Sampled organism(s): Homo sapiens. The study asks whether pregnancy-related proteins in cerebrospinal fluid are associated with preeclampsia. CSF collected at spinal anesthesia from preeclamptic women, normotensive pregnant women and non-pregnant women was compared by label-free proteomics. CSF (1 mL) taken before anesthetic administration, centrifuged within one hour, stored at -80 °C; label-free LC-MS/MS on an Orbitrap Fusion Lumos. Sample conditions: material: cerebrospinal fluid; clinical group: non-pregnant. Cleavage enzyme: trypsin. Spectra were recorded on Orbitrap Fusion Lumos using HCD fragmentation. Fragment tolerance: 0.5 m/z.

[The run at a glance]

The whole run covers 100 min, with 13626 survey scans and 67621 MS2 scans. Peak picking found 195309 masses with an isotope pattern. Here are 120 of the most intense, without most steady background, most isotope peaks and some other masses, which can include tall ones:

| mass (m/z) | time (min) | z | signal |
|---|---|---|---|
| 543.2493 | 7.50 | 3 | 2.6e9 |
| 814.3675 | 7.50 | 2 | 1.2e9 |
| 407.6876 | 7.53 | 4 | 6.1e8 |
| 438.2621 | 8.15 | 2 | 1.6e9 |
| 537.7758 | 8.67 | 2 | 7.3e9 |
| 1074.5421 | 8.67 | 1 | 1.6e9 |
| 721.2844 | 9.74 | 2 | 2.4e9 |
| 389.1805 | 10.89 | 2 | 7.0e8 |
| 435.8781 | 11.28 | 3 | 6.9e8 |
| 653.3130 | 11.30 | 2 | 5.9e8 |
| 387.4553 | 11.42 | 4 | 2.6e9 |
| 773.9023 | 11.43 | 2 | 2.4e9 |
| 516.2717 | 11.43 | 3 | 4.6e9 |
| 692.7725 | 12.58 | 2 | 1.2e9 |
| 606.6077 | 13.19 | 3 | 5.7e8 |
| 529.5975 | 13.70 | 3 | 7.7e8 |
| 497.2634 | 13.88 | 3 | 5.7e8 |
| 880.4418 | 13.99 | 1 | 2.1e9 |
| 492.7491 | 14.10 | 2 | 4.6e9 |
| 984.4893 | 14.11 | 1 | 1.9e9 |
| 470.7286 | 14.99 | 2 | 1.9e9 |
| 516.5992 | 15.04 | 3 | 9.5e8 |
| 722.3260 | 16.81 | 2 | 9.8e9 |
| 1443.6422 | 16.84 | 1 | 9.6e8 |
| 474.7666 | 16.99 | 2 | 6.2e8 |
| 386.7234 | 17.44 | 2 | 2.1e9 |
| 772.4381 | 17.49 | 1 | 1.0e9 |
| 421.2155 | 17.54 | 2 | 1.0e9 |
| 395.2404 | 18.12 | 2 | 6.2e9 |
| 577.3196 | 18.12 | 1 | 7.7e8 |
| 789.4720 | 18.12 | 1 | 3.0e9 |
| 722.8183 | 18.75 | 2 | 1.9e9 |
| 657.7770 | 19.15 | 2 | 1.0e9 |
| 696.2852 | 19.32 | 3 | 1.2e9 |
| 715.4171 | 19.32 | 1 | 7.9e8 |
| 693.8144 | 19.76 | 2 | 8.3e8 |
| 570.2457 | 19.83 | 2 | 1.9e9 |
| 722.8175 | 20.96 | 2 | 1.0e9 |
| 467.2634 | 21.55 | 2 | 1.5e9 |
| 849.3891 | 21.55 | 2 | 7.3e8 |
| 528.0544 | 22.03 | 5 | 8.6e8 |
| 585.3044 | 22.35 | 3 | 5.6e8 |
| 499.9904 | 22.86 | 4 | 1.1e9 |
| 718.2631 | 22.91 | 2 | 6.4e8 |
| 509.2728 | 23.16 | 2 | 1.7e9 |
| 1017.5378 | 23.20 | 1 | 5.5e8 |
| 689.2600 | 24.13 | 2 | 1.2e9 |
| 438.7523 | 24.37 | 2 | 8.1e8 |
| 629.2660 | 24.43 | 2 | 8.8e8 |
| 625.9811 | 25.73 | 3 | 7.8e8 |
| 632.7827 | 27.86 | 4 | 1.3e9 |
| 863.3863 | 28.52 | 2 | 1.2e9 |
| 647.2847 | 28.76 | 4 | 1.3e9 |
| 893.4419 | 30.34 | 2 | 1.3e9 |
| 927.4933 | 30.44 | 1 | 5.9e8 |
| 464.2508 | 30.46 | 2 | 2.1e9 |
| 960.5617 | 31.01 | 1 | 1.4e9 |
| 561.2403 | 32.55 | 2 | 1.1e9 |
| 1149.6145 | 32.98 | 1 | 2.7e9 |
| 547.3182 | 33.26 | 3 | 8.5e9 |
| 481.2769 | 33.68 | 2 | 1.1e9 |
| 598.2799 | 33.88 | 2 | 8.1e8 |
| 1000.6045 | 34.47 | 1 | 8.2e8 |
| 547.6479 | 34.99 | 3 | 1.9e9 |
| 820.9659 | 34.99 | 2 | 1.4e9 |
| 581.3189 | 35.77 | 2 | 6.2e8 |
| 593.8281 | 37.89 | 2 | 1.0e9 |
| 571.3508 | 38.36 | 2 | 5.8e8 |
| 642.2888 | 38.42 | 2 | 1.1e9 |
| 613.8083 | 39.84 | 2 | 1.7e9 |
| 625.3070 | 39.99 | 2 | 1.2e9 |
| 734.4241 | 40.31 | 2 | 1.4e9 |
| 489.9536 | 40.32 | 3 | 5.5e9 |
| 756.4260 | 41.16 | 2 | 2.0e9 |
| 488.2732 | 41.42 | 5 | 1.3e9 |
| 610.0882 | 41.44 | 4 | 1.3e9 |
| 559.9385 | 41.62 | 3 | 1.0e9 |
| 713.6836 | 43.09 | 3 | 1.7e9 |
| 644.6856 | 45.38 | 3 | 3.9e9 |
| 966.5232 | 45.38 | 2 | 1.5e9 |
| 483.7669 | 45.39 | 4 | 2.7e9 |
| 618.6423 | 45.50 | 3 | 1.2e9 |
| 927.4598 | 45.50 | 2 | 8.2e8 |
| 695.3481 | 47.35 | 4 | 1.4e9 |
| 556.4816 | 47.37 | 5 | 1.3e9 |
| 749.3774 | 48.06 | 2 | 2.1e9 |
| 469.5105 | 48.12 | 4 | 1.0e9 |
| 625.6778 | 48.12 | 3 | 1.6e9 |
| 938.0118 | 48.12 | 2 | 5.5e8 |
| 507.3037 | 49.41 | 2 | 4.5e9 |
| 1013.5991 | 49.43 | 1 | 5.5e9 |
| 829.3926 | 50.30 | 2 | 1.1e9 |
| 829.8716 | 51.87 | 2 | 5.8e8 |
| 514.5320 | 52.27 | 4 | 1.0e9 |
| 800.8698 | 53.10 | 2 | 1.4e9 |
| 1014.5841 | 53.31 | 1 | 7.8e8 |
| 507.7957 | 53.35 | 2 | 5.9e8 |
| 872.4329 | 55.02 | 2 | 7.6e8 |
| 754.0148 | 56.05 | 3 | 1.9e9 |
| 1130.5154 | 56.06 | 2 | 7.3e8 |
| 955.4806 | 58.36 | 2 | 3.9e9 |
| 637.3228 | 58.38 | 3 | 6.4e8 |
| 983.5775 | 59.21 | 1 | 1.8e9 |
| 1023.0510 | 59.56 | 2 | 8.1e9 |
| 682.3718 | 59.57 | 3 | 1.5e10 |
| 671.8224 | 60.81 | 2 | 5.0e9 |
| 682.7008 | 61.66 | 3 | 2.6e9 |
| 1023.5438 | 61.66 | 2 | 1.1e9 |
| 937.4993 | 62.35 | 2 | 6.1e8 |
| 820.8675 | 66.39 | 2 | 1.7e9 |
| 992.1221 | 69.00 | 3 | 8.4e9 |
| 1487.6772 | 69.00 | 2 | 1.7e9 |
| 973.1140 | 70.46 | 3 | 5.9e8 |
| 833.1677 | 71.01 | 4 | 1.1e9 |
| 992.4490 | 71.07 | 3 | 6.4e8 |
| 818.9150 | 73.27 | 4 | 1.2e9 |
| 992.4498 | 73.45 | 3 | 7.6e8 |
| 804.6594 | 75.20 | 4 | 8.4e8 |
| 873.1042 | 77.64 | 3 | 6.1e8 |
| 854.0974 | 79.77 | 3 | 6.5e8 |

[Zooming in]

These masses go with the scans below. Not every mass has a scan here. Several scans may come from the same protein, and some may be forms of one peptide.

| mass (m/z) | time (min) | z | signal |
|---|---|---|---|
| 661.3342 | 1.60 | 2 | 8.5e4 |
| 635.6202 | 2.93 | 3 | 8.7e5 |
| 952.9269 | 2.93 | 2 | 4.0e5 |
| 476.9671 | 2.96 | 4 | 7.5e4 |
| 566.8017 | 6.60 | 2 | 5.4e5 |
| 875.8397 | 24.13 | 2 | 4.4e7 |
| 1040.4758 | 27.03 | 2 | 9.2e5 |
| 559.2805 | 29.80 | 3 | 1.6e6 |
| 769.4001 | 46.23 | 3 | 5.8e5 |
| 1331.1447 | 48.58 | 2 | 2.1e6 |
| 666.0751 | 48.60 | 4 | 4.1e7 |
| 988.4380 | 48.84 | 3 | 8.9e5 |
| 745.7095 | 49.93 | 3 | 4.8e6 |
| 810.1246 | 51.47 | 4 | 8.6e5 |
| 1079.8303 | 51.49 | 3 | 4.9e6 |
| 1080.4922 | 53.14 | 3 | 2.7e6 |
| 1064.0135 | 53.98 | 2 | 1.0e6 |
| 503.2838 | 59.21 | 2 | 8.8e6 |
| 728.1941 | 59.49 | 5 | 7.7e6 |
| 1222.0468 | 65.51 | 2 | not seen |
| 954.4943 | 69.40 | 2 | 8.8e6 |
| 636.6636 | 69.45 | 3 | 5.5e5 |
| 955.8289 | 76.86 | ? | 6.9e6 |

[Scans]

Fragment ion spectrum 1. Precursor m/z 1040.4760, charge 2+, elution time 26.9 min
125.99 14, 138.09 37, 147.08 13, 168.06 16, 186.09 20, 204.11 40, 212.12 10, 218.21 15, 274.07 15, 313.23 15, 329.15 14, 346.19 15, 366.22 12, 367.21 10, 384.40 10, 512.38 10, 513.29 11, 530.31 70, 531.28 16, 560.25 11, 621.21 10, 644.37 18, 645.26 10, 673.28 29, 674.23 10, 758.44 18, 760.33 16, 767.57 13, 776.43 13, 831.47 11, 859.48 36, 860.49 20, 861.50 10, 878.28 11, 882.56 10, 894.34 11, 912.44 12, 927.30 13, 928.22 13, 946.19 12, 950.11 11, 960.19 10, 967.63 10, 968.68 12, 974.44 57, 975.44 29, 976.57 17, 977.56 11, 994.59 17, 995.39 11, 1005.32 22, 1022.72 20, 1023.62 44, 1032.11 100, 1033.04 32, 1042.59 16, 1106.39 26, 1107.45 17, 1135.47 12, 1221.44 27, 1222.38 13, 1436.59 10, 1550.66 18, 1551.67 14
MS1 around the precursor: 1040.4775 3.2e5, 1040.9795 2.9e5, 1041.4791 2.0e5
Likeliest peptide: unassigned

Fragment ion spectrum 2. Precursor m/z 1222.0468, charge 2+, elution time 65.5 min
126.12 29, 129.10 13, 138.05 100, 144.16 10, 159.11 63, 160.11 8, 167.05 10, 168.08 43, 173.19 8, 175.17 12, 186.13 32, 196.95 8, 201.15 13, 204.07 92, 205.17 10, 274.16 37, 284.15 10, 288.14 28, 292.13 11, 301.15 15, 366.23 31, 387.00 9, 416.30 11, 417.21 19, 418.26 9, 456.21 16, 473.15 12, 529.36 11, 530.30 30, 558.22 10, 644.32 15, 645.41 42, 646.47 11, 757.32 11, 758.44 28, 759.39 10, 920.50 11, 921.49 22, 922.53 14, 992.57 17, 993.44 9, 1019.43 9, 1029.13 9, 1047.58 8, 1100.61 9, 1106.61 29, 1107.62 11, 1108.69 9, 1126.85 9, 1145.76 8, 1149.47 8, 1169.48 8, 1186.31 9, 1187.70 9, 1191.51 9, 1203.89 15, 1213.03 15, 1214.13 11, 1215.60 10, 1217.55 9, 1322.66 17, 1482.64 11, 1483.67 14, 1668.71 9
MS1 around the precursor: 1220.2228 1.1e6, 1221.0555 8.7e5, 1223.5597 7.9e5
Likeliest peptide: SLWNGDTGEC[Carbamidomethyl]TDNAYIDIQ[Deamidated]LR selected as M+1, probability 85%; or SLWN[Deamidated]GDTGEC[Carbamidomethyl]TDNAYIDIQ[Deamidated]LR, probability 5%
From: Kininogen-1 (KNG1, P01042)
Fragment annotation (first sequence):
159.11,imm W
173.19,a2
175.17,y1
201.15,b2
288.14,y2
417.21,y3
473.15,a4
530.30,y4
558.22,b5
645.41,y5
646.47,y5 isotope
757.32,b7-NH3
758.44,y6
759.39,y6 isotope
921.49,y7
922.53,y7 isotope
992.57,y8
993.44,y8 isotope
1106.61,y9
1107.62,y9 isotope
1322.66,y11
1482.64,y12
1668.71,y14

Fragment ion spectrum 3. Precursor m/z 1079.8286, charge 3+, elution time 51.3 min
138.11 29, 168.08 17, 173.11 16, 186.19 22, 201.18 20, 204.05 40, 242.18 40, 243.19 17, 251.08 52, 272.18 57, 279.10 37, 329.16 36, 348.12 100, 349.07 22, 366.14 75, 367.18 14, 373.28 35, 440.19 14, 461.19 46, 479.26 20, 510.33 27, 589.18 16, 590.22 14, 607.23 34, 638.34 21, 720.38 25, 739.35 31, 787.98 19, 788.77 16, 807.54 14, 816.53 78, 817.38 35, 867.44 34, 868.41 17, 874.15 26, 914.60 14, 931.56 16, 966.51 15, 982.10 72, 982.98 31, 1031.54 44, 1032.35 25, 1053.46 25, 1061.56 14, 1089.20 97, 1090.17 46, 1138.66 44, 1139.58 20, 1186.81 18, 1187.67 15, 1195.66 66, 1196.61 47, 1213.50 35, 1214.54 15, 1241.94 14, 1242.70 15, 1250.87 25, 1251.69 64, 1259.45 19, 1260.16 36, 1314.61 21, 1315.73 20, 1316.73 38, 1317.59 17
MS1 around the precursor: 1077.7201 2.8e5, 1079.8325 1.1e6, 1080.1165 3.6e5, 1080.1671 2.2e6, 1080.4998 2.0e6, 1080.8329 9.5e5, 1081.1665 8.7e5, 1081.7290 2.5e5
Likeliest peptide: DYSLQIQNVDVTDDGPYTC[Carbamidomethyl]SVQTQHTPR, probability 99%
From: Neuronal growth regulator 1 (NEGR1, Q7Z3B1)
Fragment annotation:
251.08,a2
272.18,y2
279.10,b2
348.12,b3-H2O
366.14,b3
367.18,b3 isotope
373.28,y3
461.19,b4-H2O
479.26,b4
510.33,y4
607.23,b5
638.34,y5
720.38,b6
739.35,y6
787.98,y13++
807.54,y14-H2O++
816.53,y14++
867.44,y7
868.41,y7 isotope
874.15,y15++
931.56,y16++
966.51,y8
982.10,y17++
1031.54,y18++
1053.46,y9
1061.56,b9
1089.20,y19++
1138.66,y20++
1195.66,y21++
1213.50,y10
1214.54,y10 isotope
1259.45,y22++
1314.61,y11
1315.73,y11 isotope

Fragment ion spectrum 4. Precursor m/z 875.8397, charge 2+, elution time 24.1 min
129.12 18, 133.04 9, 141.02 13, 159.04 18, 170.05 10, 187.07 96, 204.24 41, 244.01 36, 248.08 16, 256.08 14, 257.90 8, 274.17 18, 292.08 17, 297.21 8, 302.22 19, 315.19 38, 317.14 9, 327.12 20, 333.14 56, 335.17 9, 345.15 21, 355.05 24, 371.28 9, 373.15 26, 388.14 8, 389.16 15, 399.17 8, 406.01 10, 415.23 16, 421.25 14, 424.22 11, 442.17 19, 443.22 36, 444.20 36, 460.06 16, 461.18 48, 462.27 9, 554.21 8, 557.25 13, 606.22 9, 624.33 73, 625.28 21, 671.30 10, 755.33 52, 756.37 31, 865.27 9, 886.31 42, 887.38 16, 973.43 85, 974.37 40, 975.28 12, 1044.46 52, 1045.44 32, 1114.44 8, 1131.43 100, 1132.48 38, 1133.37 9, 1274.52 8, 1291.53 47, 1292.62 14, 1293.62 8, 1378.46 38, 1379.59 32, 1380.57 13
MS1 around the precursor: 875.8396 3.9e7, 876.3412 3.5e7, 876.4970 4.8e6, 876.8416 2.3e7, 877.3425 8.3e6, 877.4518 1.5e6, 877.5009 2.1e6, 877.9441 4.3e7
Likeliest peptide: ADGESC[Carbamidomethyl]SASMMYQEGK, probability 99%
From: Antithrombin-III (SERPINC1, P01008)
Fragment annotation:
129.12,y1-H2O
159.04,a2
170.05,b2-NH3
187.07,b2
204.24,y2
244.01,b3
315.19,y3-H2O
333.14,y3
345.15,a4
355.05,b4-H2O
373.15,b4
442.17,b5-H2O
444.20,y4-NH3
460.06,b5
461.18,y4
462.27,y4 isotope
557.25,y10-H2O++
606.22,y5-H2O
624.33,y5
625.28,y5 isotope
755.33,y6
756.37,y6 isotope
865.27,b9
886.31,y7
887.38,y7 isotope
973.43,y8
974.37,y8 isotope
1044.46,y9
1045.44,y9 isotope
1114.44,y10-NH3
1131.43,y10
1132.48,y10 isotope
1274.52,y11-NH3
1291.53,y11
1292.62,y11 isotope
1378.46,y12
1379.59,y12 isotope

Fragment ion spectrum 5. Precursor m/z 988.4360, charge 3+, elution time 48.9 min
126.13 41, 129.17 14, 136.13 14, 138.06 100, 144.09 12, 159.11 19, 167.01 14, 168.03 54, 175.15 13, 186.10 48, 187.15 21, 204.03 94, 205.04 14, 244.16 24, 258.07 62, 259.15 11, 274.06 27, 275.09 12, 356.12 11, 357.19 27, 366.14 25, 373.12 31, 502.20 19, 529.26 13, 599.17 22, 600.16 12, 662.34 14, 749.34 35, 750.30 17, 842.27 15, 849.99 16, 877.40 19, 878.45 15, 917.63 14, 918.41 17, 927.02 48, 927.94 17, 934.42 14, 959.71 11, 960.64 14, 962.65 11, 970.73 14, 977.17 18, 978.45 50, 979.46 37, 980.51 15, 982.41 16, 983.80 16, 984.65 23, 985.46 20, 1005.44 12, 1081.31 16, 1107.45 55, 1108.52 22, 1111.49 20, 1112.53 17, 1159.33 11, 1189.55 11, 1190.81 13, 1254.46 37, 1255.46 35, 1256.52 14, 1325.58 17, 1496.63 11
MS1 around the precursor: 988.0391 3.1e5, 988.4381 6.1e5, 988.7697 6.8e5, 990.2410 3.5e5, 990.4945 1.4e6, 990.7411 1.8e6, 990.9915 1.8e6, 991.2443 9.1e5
Likeliest peptide: SVAVYGQYGGQ[Deamidated]PC[Carbamidomethyl]VGNAFETQSC[Carbamidomethyl]EPTR, probability 30%; or SVAVYGQ[Deamidated]YGGQPC[Carbamidomethyl]VGNAFETQSC[Carbamidomethyl]EPTR, probability 10%; or anything else, probability 60%
Too few site-determining ions to place the modification firmly.
From: Complement component C7 (C7, P10643), if the peptide is right
Fragment annotation (first sequence):
136.13,imm Y
159.11,a2
175.15,y1
258.07,b3
356.12,y3-NH3
357.19,b4
373.12,y3
502.20,y4
662.34,y5
749.34,y6
750.30,y6 isotope
877.40,y7
927.02,y16++
978.45,y8
979.46,y8 isotope
982.41,b10
984.65,b19-H2O++
1107.45,y9
1108.52,y9 isotope
1111.49,b11
1112.53,b11 isotope
1254.46,y10
1255.46,y10 isotope
1325.58,y11
1496.63,y13

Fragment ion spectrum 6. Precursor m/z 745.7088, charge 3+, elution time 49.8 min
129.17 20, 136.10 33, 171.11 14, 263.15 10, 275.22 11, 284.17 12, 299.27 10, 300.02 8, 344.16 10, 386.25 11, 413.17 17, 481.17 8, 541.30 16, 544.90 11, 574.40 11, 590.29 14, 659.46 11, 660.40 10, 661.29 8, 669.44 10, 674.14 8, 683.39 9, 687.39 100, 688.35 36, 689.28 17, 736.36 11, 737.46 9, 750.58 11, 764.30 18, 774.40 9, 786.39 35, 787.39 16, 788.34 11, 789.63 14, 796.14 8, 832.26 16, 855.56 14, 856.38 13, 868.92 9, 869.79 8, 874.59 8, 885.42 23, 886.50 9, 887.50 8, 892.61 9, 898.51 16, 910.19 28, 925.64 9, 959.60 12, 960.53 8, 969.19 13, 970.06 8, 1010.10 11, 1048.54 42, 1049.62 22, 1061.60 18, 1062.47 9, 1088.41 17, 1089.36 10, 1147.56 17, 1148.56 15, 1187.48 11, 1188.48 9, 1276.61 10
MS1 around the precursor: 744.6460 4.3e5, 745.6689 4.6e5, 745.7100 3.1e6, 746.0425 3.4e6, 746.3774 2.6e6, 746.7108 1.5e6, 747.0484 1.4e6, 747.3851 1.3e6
Likeliest peptide: LGQSLDC[Carbamidomethyl]NAEVYVVPWEKK, probability 99%
From: Kininogen-1 (KNG1, P01042)
Fragment annotation:
136.10,imm Y
171.11,b2
275.22,y2
299.27,b3
344.16,y5++
386.25,b4
481.17,b5-H2O
544.90,b10++
574.40,y9++
590.29,y4
687.39,y5
688.35,y5 isotope
774.40,b7
786.39,y6
787.39,y6 isotope
868.92,y14++
885.42,y7
886.50,y7 isotope
925.64,y15++
969.19,y16++
1048.54,y8
1049.62,y8 isotope
1061.60,y18++
1088.41,b10
1089.36,b10 isotope
1147.56,y9
1148.56,y9 isotope
1187.48,b11
1188.48,b11 isotope
1276.61,y10

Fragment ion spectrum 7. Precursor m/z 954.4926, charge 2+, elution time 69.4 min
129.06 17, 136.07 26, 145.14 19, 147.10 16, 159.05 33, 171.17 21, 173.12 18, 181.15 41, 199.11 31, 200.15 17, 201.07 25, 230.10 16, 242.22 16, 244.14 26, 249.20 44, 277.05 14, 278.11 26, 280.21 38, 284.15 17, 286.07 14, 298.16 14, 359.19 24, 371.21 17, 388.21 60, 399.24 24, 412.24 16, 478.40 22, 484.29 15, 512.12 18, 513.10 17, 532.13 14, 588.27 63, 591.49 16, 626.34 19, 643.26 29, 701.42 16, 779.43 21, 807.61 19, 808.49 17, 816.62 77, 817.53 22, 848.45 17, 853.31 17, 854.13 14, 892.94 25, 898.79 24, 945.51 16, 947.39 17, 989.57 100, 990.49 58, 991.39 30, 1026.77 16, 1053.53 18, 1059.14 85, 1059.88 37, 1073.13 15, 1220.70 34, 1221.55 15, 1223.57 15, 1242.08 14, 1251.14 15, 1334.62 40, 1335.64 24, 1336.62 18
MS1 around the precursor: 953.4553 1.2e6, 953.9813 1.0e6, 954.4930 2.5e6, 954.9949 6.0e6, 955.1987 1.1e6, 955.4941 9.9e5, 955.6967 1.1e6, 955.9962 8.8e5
Likeliest peptide: IYPTVNCQPLGMISLMK, probability 99%
From: Kininogen-1 (KNG1, P01042)
Fragment annotation:
129.06,y1-H2O
136.07,imm Y
147.10,y1
249.20,a2
277.05,b2
278.11,y2
478.40,y4
591.49,y5
779.43,y7
816.62,y15++
945.51,precursor-H2O++
989.57,y9
990.49,y9 isotope
1220.70,y11
1221.55,y11 isotope
1334.62,y12
1335.64,y12 isotope

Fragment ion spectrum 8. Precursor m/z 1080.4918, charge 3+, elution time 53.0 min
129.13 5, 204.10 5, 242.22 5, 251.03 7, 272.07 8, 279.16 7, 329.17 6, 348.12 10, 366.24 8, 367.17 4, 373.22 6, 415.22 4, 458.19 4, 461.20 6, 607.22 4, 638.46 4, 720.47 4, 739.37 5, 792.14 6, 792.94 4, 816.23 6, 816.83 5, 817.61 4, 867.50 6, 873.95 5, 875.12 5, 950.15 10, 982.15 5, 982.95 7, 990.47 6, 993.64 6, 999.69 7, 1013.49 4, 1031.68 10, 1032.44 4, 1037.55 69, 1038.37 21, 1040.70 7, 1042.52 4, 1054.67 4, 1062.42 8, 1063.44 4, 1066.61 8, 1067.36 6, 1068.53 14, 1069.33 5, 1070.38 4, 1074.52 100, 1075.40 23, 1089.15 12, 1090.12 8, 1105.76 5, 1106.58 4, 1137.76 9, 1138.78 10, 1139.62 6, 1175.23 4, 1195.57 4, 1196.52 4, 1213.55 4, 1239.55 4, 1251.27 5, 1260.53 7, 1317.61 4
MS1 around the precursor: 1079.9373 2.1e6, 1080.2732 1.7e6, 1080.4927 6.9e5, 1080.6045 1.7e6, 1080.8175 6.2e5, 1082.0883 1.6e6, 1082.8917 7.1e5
Likeliest peptide: DYSLQIQ[Deamidated]NVDVTDDGPYTC[Carbamidomethyl]SVQTQHTPR selected as M+1, probability 90%
From: Neuronal growth regulator 1 (NEGR1, Q7Z3B1)
Fragment annotation:
251.03,a2
272.07,y2
279.16,b2
348.12,b3-H2O
366.24,b3
373.22,y3
461.20,b4-H2O
607.22,b5
638.46,y5
720.47,b6
867.50,y7
873.95,y15++
1013.49,b18++
1031.68,y18++
1062.42,b9
1063.44,b9 isotope
1074.52,precursor-H2O+++
1089.15,y19++
1138.78,y20++
1196.52,y10-NH3
1213.55,y10

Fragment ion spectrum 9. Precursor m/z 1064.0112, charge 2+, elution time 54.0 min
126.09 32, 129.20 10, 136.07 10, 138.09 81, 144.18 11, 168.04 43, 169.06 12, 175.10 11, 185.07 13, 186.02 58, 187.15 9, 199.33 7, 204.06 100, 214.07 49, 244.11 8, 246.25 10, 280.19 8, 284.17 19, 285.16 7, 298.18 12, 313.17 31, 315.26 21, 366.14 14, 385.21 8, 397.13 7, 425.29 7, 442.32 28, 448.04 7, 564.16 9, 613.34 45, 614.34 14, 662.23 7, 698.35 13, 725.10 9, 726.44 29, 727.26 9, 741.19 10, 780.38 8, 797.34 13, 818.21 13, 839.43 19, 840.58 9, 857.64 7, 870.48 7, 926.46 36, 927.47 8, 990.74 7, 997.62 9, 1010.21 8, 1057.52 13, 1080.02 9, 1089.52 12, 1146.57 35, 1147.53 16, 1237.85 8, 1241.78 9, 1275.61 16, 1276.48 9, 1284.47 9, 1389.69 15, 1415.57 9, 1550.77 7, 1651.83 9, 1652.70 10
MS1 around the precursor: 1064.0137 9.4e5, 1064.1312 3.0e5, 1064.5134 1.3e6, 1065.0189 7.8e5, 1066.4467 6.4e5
Likeliest peptide: NVVYTC[Carbamidomethyl]N[Deamidated]EGYSLIGNPVAR, probability 95%
From: Complement component C7 (C7, P10643)
Fragment annotation:
136.07,imm Y
175.10,y1
186.02,a2
214.07,b2
246.25,y2
313.17,b3
425.29,y4-NH3
442.32,y4
613.34,y6
614.34,y6 isotope
726.44,y7
727.26,y7 isotope
839.43,y8
840.58,y8 isotope
926.46,y9
927.47,y9 isotope
1089.52,y10
1146.57,y11
1147.53,y11 isotope
1275.61,y12
1276.48,y12 isotope
1550.77,y14
1651.83,y15
1652.70,y15 isotope

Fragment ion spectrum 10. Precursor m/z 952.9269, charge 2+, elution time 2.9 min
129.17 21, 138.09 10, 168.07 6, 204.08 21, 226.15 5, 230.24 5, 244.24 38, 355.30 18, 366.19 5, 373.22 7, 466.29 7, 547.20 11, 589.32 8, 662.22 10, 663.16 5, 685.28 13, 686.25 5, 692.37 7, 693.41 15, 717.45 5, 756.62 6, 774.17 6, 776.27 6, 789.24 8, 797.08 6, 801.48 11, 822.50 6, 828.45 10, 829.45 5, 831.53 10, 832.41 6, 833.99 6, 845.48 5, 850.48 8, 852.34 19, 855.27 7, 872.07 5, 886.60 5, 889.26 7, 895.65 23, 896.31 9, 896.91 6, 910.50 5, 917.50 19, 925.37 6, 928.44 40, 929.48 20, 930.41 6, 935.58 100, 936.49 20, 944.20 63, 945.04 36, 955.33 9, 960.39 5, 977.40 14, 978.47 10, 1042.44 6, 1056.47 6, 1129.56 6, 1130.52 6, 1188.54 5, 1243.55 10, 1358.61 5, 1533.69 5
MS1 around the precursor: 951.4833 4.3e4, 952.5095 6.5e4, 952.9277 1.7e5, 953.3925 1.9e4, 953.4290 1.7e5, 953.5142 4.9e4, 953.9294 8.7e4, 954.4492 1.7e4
Likeliest peptide: DSTKDDNSNPGGKTDEPK, probability 99%
From: Secretogranin-3 (SCG3, Q8WXD2)
Fragment annotation:
129.17,y1-H2O
226.15,y2-H2O
244.24,y2
373.22,y3
547.20,b5
589.32,y5
662.22,b6
663.16,b6 isotope
717.45,y6
776.27,b7
801.48,y15++
831.53,y8 or b16++
852.34,y16++
895.65,y17++
910.50,y9-H2O
928.44,y9
929.48,y9 isotope
944.20,precursor-H2O++
960.39,b9-NH3
977.40,b9
978.47,b9 isotope
1042.44,y10
1056.47,b10-H2O
1129.56,y11
1188.54,b12
1243.55,y12
1358.61,y13

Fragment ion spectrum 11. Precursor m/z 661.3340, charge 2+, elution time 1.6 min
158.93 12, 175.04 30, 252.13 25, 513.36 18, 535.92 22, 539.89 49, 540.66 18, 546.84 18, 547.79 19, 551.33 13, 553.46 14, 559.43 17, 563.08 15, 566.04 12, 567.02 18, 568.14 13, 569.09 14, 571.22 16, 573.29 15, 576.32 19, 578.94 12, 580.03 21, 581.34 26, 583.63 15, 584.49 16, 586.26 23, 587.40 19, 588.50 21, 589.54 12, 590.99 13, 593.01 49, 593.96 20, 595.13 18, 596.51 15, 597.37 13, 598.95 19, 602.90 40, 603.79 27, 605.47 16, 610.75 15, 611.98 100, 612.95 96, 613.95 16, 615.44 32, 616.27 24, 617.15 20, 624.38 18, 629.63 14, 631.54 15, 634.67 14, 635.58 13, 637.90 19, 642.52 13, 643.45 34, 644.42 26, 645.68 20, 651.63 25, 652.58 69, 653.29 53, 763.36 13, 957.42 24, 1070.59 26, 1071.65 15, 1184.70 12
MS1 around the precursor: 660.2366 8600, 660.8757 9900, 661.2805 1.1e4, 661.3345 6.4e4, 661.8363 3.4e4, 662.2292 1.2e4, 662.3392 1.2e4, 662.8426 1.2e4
Likeliest peptide: HNLGHGHKHER, probability 99%
From: Kininogen-1 (KNG1, P01042)
Fragment annotation:
175.04,y1
252.13,b2
535.92,y9++
593.01,y10++
652.58,precursor-H2O++
653.29,precursor-NH3++
763.36,y6
957.42,y8
1070.59,y9
1071.65,y9 isotope
1184.70,y10

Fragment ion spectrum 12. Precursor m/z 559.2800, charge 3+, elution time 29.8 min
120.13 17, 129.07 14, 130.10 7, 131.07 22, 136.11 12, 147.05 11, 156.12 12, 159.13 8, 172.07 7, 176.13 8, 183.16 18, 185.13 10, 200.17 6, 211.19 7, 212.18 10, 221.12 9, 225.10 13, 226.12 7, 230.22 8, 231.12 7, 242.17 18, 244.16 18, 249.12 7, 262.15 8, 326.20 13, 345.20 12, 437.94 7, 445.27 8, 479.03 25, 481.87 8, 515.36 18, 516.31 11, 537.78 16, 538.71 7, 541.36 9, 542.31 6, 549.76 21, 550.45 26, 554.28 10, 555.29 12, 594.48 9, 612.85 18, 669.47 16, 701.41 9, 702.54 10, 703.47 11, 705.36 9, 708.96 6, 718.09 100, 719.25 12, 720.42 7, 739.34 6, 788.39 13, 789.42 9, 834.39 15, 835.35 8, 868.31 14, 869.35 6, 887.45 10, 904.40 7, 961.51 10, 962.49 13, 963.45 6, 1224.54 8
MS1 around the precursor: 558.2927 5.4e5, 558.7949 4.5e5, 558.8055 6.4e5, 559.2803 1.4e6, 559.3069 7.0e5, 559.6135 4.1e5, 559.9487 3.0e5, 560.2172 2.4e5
Likeliest peptide: KDNMLWVEWTTPR, probability 40%; or anything else, probability 60%
From: Interleukin-6 receptor subunit beta (IL6ST, P40189), if the peptide is right
Fragment annotation:
159.13,imm W
244.16,b2
537.78,y8++
594.48,y9++
788.39,b6
887.45,b7

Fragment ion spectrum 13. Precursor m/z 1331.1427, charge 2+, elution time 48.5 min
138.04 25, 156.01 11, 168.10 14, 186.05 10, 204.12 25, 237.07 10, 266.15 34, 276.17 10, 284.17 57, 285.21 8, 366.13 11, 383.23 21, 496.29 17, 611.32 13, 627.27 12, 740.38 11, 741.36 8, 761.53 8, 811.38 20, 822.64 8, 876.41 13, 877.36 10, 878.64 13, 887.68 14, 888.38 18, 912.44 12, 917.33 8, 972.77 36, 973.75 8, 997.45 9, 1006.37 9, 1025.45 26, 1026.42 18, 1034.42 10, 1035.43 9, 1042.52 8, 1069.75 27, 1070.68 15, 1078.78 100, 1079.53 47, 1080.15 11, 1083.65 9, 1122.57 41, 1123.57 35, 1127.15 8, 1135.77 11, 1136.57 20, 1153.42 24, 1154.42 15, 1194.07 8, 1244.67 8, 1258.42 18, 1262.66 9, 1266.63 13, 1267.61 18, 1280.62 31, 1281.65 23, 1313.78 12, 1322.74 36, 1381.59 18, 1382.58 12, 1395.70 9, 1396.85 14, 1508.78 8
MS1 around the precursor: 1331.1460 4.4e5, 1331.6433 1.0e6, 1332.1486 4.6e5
Likeliest peptide: FQDDPDGLHQLDGTPLTAEDIVHK, probability 99%
From: Secretogranin-3 (SCG3, Q8WXD2)
Fragment annotation:
266.15,y2-H2O
276.17,b2
284.17,y2
366.13,y3-NH3
383.23,y3
496.29,y4
611.32,y5
740.38,y6
761.53,b14-H2O++
811.38,y7
887.68,y16++
888.38,b8
912.44,y8
972.77,y18++
997.45,a9
1025.45,b9 or y9
1078.78,y20++
1083.65,b20++
1122.57,y10
1123.57,y10 isotope
1127.15,y21-H2O++
1153.42,b10
1154.42,b10 isotope
1194.07,y22++
1262.66,y12-H2O
1266.63,b11
1280.62,y12
1281.65,y12 isotope
1381.59,b12
1382.58,b12 isotope
1395.70,y13
1508.78,y14

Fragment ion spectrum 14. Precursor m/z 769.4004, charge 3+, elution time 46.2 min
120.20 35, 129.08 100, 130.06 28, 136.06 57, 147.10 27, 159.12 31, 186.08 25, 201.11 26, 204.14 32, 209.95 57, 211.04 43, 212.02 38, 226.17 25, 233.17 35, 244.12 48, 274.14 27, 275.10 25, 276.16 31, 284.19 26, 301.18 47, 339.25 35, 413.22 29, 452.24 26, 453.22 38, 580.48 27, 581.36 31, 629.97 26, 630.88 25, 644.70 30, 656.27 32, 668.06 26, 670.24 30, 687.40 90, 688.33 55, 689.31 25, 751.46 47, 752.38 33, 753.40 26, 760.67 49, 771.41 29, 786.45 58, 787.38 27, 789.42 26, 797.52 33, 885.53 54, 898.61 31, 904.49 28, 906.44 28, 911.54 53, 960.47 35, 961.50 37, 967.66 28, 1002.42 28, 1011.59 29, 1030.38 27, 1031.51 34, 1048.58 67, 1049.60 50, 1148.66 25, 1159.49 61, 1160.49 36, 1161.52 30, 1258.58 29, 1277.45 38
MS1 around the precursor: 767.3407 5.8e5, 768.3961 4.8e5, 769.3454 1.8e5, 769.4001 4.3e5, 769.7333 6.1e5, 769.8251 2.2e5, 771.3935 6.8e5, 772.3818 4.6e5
Against scan 6, the neutral mass is about 71.07 Da heavier. The peaks in common include that scan's y5, y6, y7 and y8. Shifted by that mass, divided by the ion's charge: that scan's b10 to 1159.49 (b11 here), b10++ to 580.48 (b11++ here), b11 to 1258.58 (b12 here).
Likeliest peptide: KLGQSLDCNAEVYVVPWEKK, probability 90%
From: Kininogen-1 (KNG1, P01042)
Fragment annotation:
129.08,y1-H2O
136.06,imm Y
147.10,y1
159.12,imm W
580.48,b11++
629.97,b12++ or y10-H2O++
670.24,y17+++
687.40,y5
786.45,y6
787.38,y6 isotope
885.53,y7
1030.38,b10
1048.58,y8
1049.60,y8 isotope
1159.49,b11
1160.49,b11 isotope
1258.58,b12

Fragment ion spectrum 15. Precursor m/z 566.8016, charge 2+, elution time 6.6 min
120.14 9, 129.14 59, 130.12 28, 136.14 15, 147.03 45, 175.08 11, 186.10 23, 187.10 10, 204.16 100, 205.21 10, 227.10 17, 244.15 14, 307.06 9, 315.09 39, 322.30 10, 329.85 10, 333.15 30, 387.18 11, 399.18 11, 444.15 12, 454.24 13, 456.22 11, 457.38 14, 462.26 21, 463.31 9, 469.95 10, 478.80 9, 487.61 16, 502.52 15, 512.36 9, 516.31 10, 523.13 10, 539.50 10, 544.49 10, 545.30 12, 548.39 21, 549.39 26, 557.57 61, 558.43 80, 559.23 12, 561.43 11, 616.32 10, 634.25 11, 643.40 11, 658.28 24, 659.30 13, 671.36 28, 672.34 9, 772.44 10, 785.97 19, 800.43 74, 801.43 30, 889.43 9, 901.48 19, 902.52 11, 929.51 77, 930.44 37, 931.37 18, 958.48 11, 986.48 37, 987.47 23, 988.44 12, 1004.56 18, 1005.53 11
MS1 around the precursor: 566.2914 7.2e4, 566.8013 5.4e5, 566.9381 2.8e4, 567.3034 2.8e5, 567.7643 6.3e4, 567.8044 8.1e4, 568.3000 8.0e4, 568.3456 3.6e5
Likeliest peptide: SRVNTLEEGK, probability 99%
From: Neuronal pentraxin-1 (NPTX1, Q15818)
Fragment annotation:
129.14,y1-H2O
147.03,y1
186.10,y2-H2O
204.16,y2
227.10,b2-NH3
244.15,b2
315.09,a3
333.15,y3
457.38,b4
462.26,y4
557.57,precursor-H2O++
643.40,a6
671.36,b6
672.34,b6 isotope
772.44,a7 or y7-H2O
800.43,b7
801.43,b7 isotope
889.43,y8
901.48,a8
929.51,b8
930.44,b8 isotope
958.48,a9
986.48,b9
987.47,b9 isotope

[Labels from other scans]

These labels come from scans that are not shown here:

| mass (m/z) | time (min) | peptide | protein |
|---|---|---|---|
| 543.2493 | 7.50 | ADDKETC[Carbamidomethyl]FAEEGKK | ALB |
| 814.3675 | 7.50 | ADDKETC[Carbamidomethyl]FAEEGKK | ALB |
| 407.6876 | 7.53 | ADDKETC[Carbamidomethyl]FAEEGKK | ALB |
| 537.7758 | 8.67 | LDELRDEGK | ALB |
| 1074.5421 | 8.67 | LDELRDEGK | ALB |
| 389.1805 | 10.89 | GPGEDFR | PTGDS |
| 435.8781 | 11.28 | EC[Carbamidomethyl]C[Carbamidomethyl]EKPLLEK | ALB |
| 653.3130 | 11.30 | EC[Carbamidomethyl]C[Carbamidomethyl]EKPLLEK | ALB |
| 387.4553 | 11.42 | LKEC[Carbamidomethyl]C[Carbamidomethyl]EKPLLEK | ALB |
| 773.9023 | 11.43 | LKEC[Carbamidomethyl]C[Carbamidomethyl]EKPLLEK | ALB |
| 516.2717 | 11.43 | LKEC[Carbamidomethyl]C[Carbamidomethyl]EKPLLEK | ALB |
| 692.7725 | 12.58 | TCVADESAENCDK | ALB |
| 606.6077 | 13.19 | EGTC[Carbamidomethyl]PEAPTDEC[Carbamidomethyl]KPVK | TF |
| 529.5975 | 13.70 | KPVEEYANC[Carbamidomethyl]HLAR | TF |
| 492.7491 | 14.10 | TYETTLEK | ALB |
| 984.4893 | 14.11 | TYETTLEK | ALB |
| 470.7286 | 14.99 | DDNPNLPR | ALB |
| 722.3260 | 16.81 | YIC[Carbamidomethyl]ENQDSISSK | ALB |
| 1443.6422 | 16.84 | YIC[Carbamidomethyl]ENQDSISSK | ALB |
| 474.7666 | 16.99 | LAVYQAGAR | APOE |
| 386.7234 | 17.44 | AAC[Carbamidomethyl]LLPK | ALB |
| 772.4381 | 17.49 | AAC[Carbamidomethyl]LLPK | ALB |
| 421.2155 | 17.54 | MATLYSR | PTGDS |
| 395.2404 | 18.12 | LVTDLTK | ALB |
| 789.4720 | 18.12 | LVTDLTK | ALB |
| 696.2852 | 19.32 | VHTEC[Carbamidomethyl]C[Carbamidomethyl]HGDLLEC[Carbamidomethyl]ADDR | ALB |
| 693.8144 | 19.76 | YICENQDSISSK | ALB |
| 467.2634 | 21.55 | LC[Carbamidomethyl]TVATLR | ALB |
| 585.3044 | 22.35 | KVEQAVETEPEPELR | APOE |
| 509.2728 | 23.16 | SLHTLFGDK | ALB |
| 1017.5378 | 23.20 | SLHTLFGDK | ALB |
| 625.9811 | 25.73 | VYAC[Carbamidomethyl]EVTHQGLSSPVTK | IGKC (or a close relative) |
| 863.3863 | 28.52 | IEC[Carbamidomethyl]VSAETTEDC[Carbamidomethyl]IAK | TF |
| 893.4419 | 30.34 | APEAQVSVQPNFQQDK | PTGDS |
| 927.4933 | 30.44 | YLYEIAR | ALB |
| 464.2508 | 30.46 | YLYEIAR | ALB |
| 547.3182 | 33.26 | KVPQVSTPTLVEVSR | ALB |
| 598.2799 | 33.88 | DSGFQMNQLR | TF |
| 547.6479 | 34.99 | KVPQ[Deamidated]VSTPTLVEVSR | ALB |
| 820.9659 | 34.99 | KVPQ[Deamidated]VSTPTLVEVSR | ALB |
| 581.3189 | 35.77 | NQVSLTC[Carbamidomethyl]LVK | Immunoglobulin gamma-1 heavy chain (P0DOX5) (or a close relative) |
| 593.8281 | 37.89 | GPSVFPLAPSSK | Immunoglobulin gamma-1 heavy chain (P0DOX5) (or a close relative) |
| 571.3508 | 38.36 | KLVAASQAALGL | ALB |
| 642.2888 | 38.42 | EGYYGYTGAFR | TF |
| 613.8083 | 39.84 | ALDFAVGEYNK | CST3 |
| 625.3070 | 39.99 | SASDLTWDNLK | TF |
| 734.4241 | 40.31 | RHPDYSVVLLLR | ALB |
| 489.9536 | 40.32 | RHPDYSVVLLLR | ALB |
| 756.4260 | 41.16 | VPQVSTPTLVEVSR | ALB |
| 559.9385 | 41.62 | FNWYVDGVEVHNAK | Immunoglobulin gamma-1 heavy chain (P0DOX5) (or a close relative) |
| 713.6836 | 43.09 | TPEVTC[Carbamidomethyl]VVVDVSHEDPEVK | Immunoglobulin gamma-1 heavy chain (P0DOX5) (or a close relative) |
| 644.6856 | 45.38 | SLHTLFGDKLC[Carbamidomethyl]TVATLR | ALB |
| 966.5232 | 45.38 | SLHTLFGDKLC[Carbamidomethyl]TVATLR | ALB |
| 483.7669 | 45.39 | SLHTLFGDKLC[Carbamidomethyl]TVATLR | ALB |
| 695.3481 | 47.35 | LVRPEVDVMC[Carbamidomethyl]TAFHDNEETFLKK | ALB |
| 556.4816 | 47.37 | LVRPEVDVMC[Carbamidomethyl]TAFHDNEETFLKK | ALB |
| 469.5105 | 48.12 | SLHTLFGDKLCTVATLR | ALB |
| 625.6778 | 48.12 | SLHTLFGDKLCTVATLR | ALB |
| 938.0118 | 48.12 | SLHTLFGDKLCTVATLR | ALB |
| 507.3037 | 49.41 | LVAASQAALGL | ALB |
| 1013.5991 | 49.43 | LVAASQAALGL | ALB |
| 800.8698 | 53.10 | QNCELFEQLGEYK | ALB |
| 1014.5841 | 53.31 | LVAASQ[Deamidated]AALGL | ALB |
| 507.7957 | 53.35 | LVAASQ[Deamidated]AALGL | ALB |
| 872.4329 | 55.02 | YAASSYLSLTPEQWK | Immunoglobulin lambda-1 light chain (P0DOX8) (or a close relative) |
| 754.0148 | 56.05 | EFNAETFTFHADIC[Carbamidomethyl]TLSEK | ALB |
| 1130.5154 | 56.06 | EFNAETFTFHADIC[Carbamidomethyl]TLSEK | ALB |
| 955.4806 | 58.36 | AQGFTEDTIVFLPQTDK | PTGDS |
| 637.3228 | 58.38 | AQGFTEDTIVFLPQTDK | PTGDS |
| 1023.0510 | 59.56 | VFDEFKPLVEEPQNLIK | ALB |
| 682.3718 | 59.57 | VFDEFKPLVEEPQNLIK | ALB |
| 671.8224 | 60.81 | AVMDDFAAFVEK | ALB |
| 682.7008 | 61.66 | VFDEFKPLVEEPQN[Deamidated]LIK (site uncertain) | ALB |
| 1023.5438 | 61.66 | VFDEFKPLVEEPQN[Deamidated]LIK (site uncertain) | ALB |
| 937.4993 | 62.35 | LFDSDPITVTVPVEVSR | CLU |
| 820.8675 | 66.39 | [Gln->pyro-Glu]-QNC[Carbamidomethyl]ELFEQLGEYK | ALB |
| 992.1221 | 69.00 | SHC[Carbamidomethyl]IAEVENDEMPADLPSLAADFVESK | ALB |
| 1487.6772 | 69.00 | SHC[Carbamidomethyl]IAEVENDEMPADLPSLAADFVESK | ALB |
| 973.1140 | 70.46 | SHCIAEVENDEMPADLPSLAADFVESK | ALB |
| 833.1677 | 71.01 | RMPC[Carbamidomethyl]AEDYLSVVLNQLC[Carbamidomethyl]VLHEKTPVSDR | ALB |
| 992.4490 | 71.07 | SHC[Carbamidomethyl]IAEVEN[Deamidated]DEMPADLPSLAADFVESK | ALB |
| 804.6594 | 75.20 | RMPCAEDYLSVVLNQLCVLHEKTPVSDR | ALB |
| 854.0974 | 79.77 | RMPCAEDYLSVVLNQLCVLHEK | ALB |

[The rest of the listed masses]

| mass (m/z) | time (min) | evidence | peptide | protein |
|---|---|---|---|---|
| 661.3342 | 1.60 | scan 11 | HNLGHGHKHER | KNG1 |
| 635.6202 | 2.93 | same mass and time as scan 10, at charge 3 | DSTKDDNSNPGGKTDEPK | SCG3 |
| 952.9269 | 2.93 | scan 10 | DSTKDDNSNPGGKTDEPK | SCG3 |
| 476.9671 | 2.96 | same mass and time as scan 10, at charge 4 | DSTKDDNSNPGGKTDEPK | SCG3 |
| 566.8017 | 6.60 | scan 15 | SRVNTLEEGK | NPTX1 |
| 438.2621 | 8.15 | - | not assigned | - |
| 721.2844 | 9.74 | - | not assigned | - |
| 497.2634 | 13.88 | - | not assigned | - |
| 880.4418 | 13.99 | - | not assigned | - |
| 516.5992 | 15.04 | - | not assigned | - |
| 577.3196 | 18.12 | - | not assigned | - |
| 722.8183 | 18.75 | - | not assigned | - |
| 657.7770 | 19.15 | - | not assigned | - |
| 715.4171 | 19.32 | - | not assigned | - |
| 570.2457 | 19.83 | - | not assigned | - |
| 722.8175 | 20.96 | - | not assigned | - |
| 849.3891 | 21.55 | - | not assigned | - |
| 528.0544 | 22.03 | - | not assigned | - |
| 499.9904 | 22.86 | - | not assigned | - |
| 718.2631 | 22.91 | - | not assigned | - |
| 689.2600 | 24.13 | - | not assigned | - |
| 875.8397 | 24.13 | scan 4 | ADGESC[Carbamidomethyl]SASMMYQEGK | SERPINC1 |
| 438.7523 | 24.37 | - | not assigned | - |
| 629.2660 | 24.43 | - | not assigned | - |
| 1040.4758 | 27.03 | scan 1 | not assigned | - |
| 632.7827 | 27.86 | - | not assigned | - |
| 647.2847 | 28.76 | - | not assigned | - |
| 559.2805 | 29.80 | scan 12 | KDNMLWVEWTTPR (only a guess) | IL6ST, if the peptide is right |
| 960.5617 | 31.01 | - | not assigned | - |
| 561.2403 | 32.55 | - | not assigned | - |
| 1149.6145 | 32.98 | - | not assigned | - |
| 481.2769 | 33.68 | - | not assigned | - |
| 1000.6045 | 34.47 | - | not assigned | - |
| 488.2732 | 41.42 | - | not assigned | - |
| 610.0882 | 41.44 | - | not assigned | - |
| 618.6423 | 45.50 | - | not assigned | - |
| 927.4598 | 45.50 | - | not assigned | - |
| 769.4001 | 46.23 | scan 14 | KLGQSLDCNAEVYVVPWEKK | KNG1 |
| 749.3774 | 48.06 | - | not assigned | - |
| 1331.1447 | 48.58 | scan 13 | FQDDPDGLHQLDGTPLTAEDIVHK | SCG3 |
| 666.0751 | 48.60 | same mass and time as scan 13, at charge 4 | FQDDPDGLHQLDGTPLTAEDIVHK | SCG3 |
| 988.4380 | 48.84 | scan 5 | SVAVYGQYGGQ[Deamidated]PC[Carbamidomethyl]VGNAFETQSC[Carbamidomethyl]EPTR (only a guess) | C7, if the peptide is right |
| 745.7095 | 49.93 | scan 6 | LGQSLDC[Carbamidomethyl]NAEVYVVPWEKK | KNG1 |
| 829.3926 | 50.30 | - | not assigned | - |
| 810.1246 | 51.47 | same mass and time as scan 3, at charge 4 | DYSLQIQNVDVTDDGPYTC[Carbamidomethyl]SVQTQHTPR | NEGR1 |
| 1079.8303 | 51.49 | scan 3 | DYSLQIQNVDVTDDGPYTC[Carbamidomethyl]SVQTQHTPR | NEGR1 |
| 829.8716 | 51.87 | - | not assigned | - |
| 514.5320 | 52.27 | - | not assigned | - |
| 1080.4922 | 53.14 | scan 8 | DYSLQIQ[Deamidated]NVDVTDDGPYTC[Carbamidomethyl]SVQTQHTPR selected as M+1 | NEGR1 |
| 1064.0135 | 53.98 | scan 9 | NVVYTC[Carbamidomethyl]N[Deamidated]EGYSLIGNPVAR | C7 |
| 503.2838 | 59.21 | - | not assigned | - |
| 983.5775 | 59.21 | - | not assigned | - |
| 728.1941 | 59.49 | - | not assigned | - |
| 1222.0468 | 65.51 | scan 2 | SLWNGDTGEC[Carbamidomethyl]TDNAYIDIQ[Deamidated]LR selected as M+1 (modification uncertain) | KNG1 |
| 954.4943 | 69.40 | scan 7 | IYPTVNCQPLGMISLMK | KNG1 |
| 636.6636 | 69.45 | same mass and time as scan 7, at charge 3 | IYPTVNCQPLGMISLMK | KNG1 |
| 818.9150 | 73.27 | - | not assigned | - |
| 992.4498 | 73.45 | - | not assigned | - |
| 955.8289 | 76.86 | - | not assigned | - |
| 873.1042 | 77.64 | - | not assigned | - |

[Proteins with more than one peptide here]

- Scans 2, 6, 7, 11 and 14: 5 peptides of Kininogen-1 (KNG1, P01042). These scans cover residues 220-240, 344-380 and 439-449 of its 644 residues.
- Scans 10 and 13: 2 peptides of Secretogranin-3 (SCG3, Q8WXD2). These scans cover residues 131-154 and 385-402 of its 468 residues.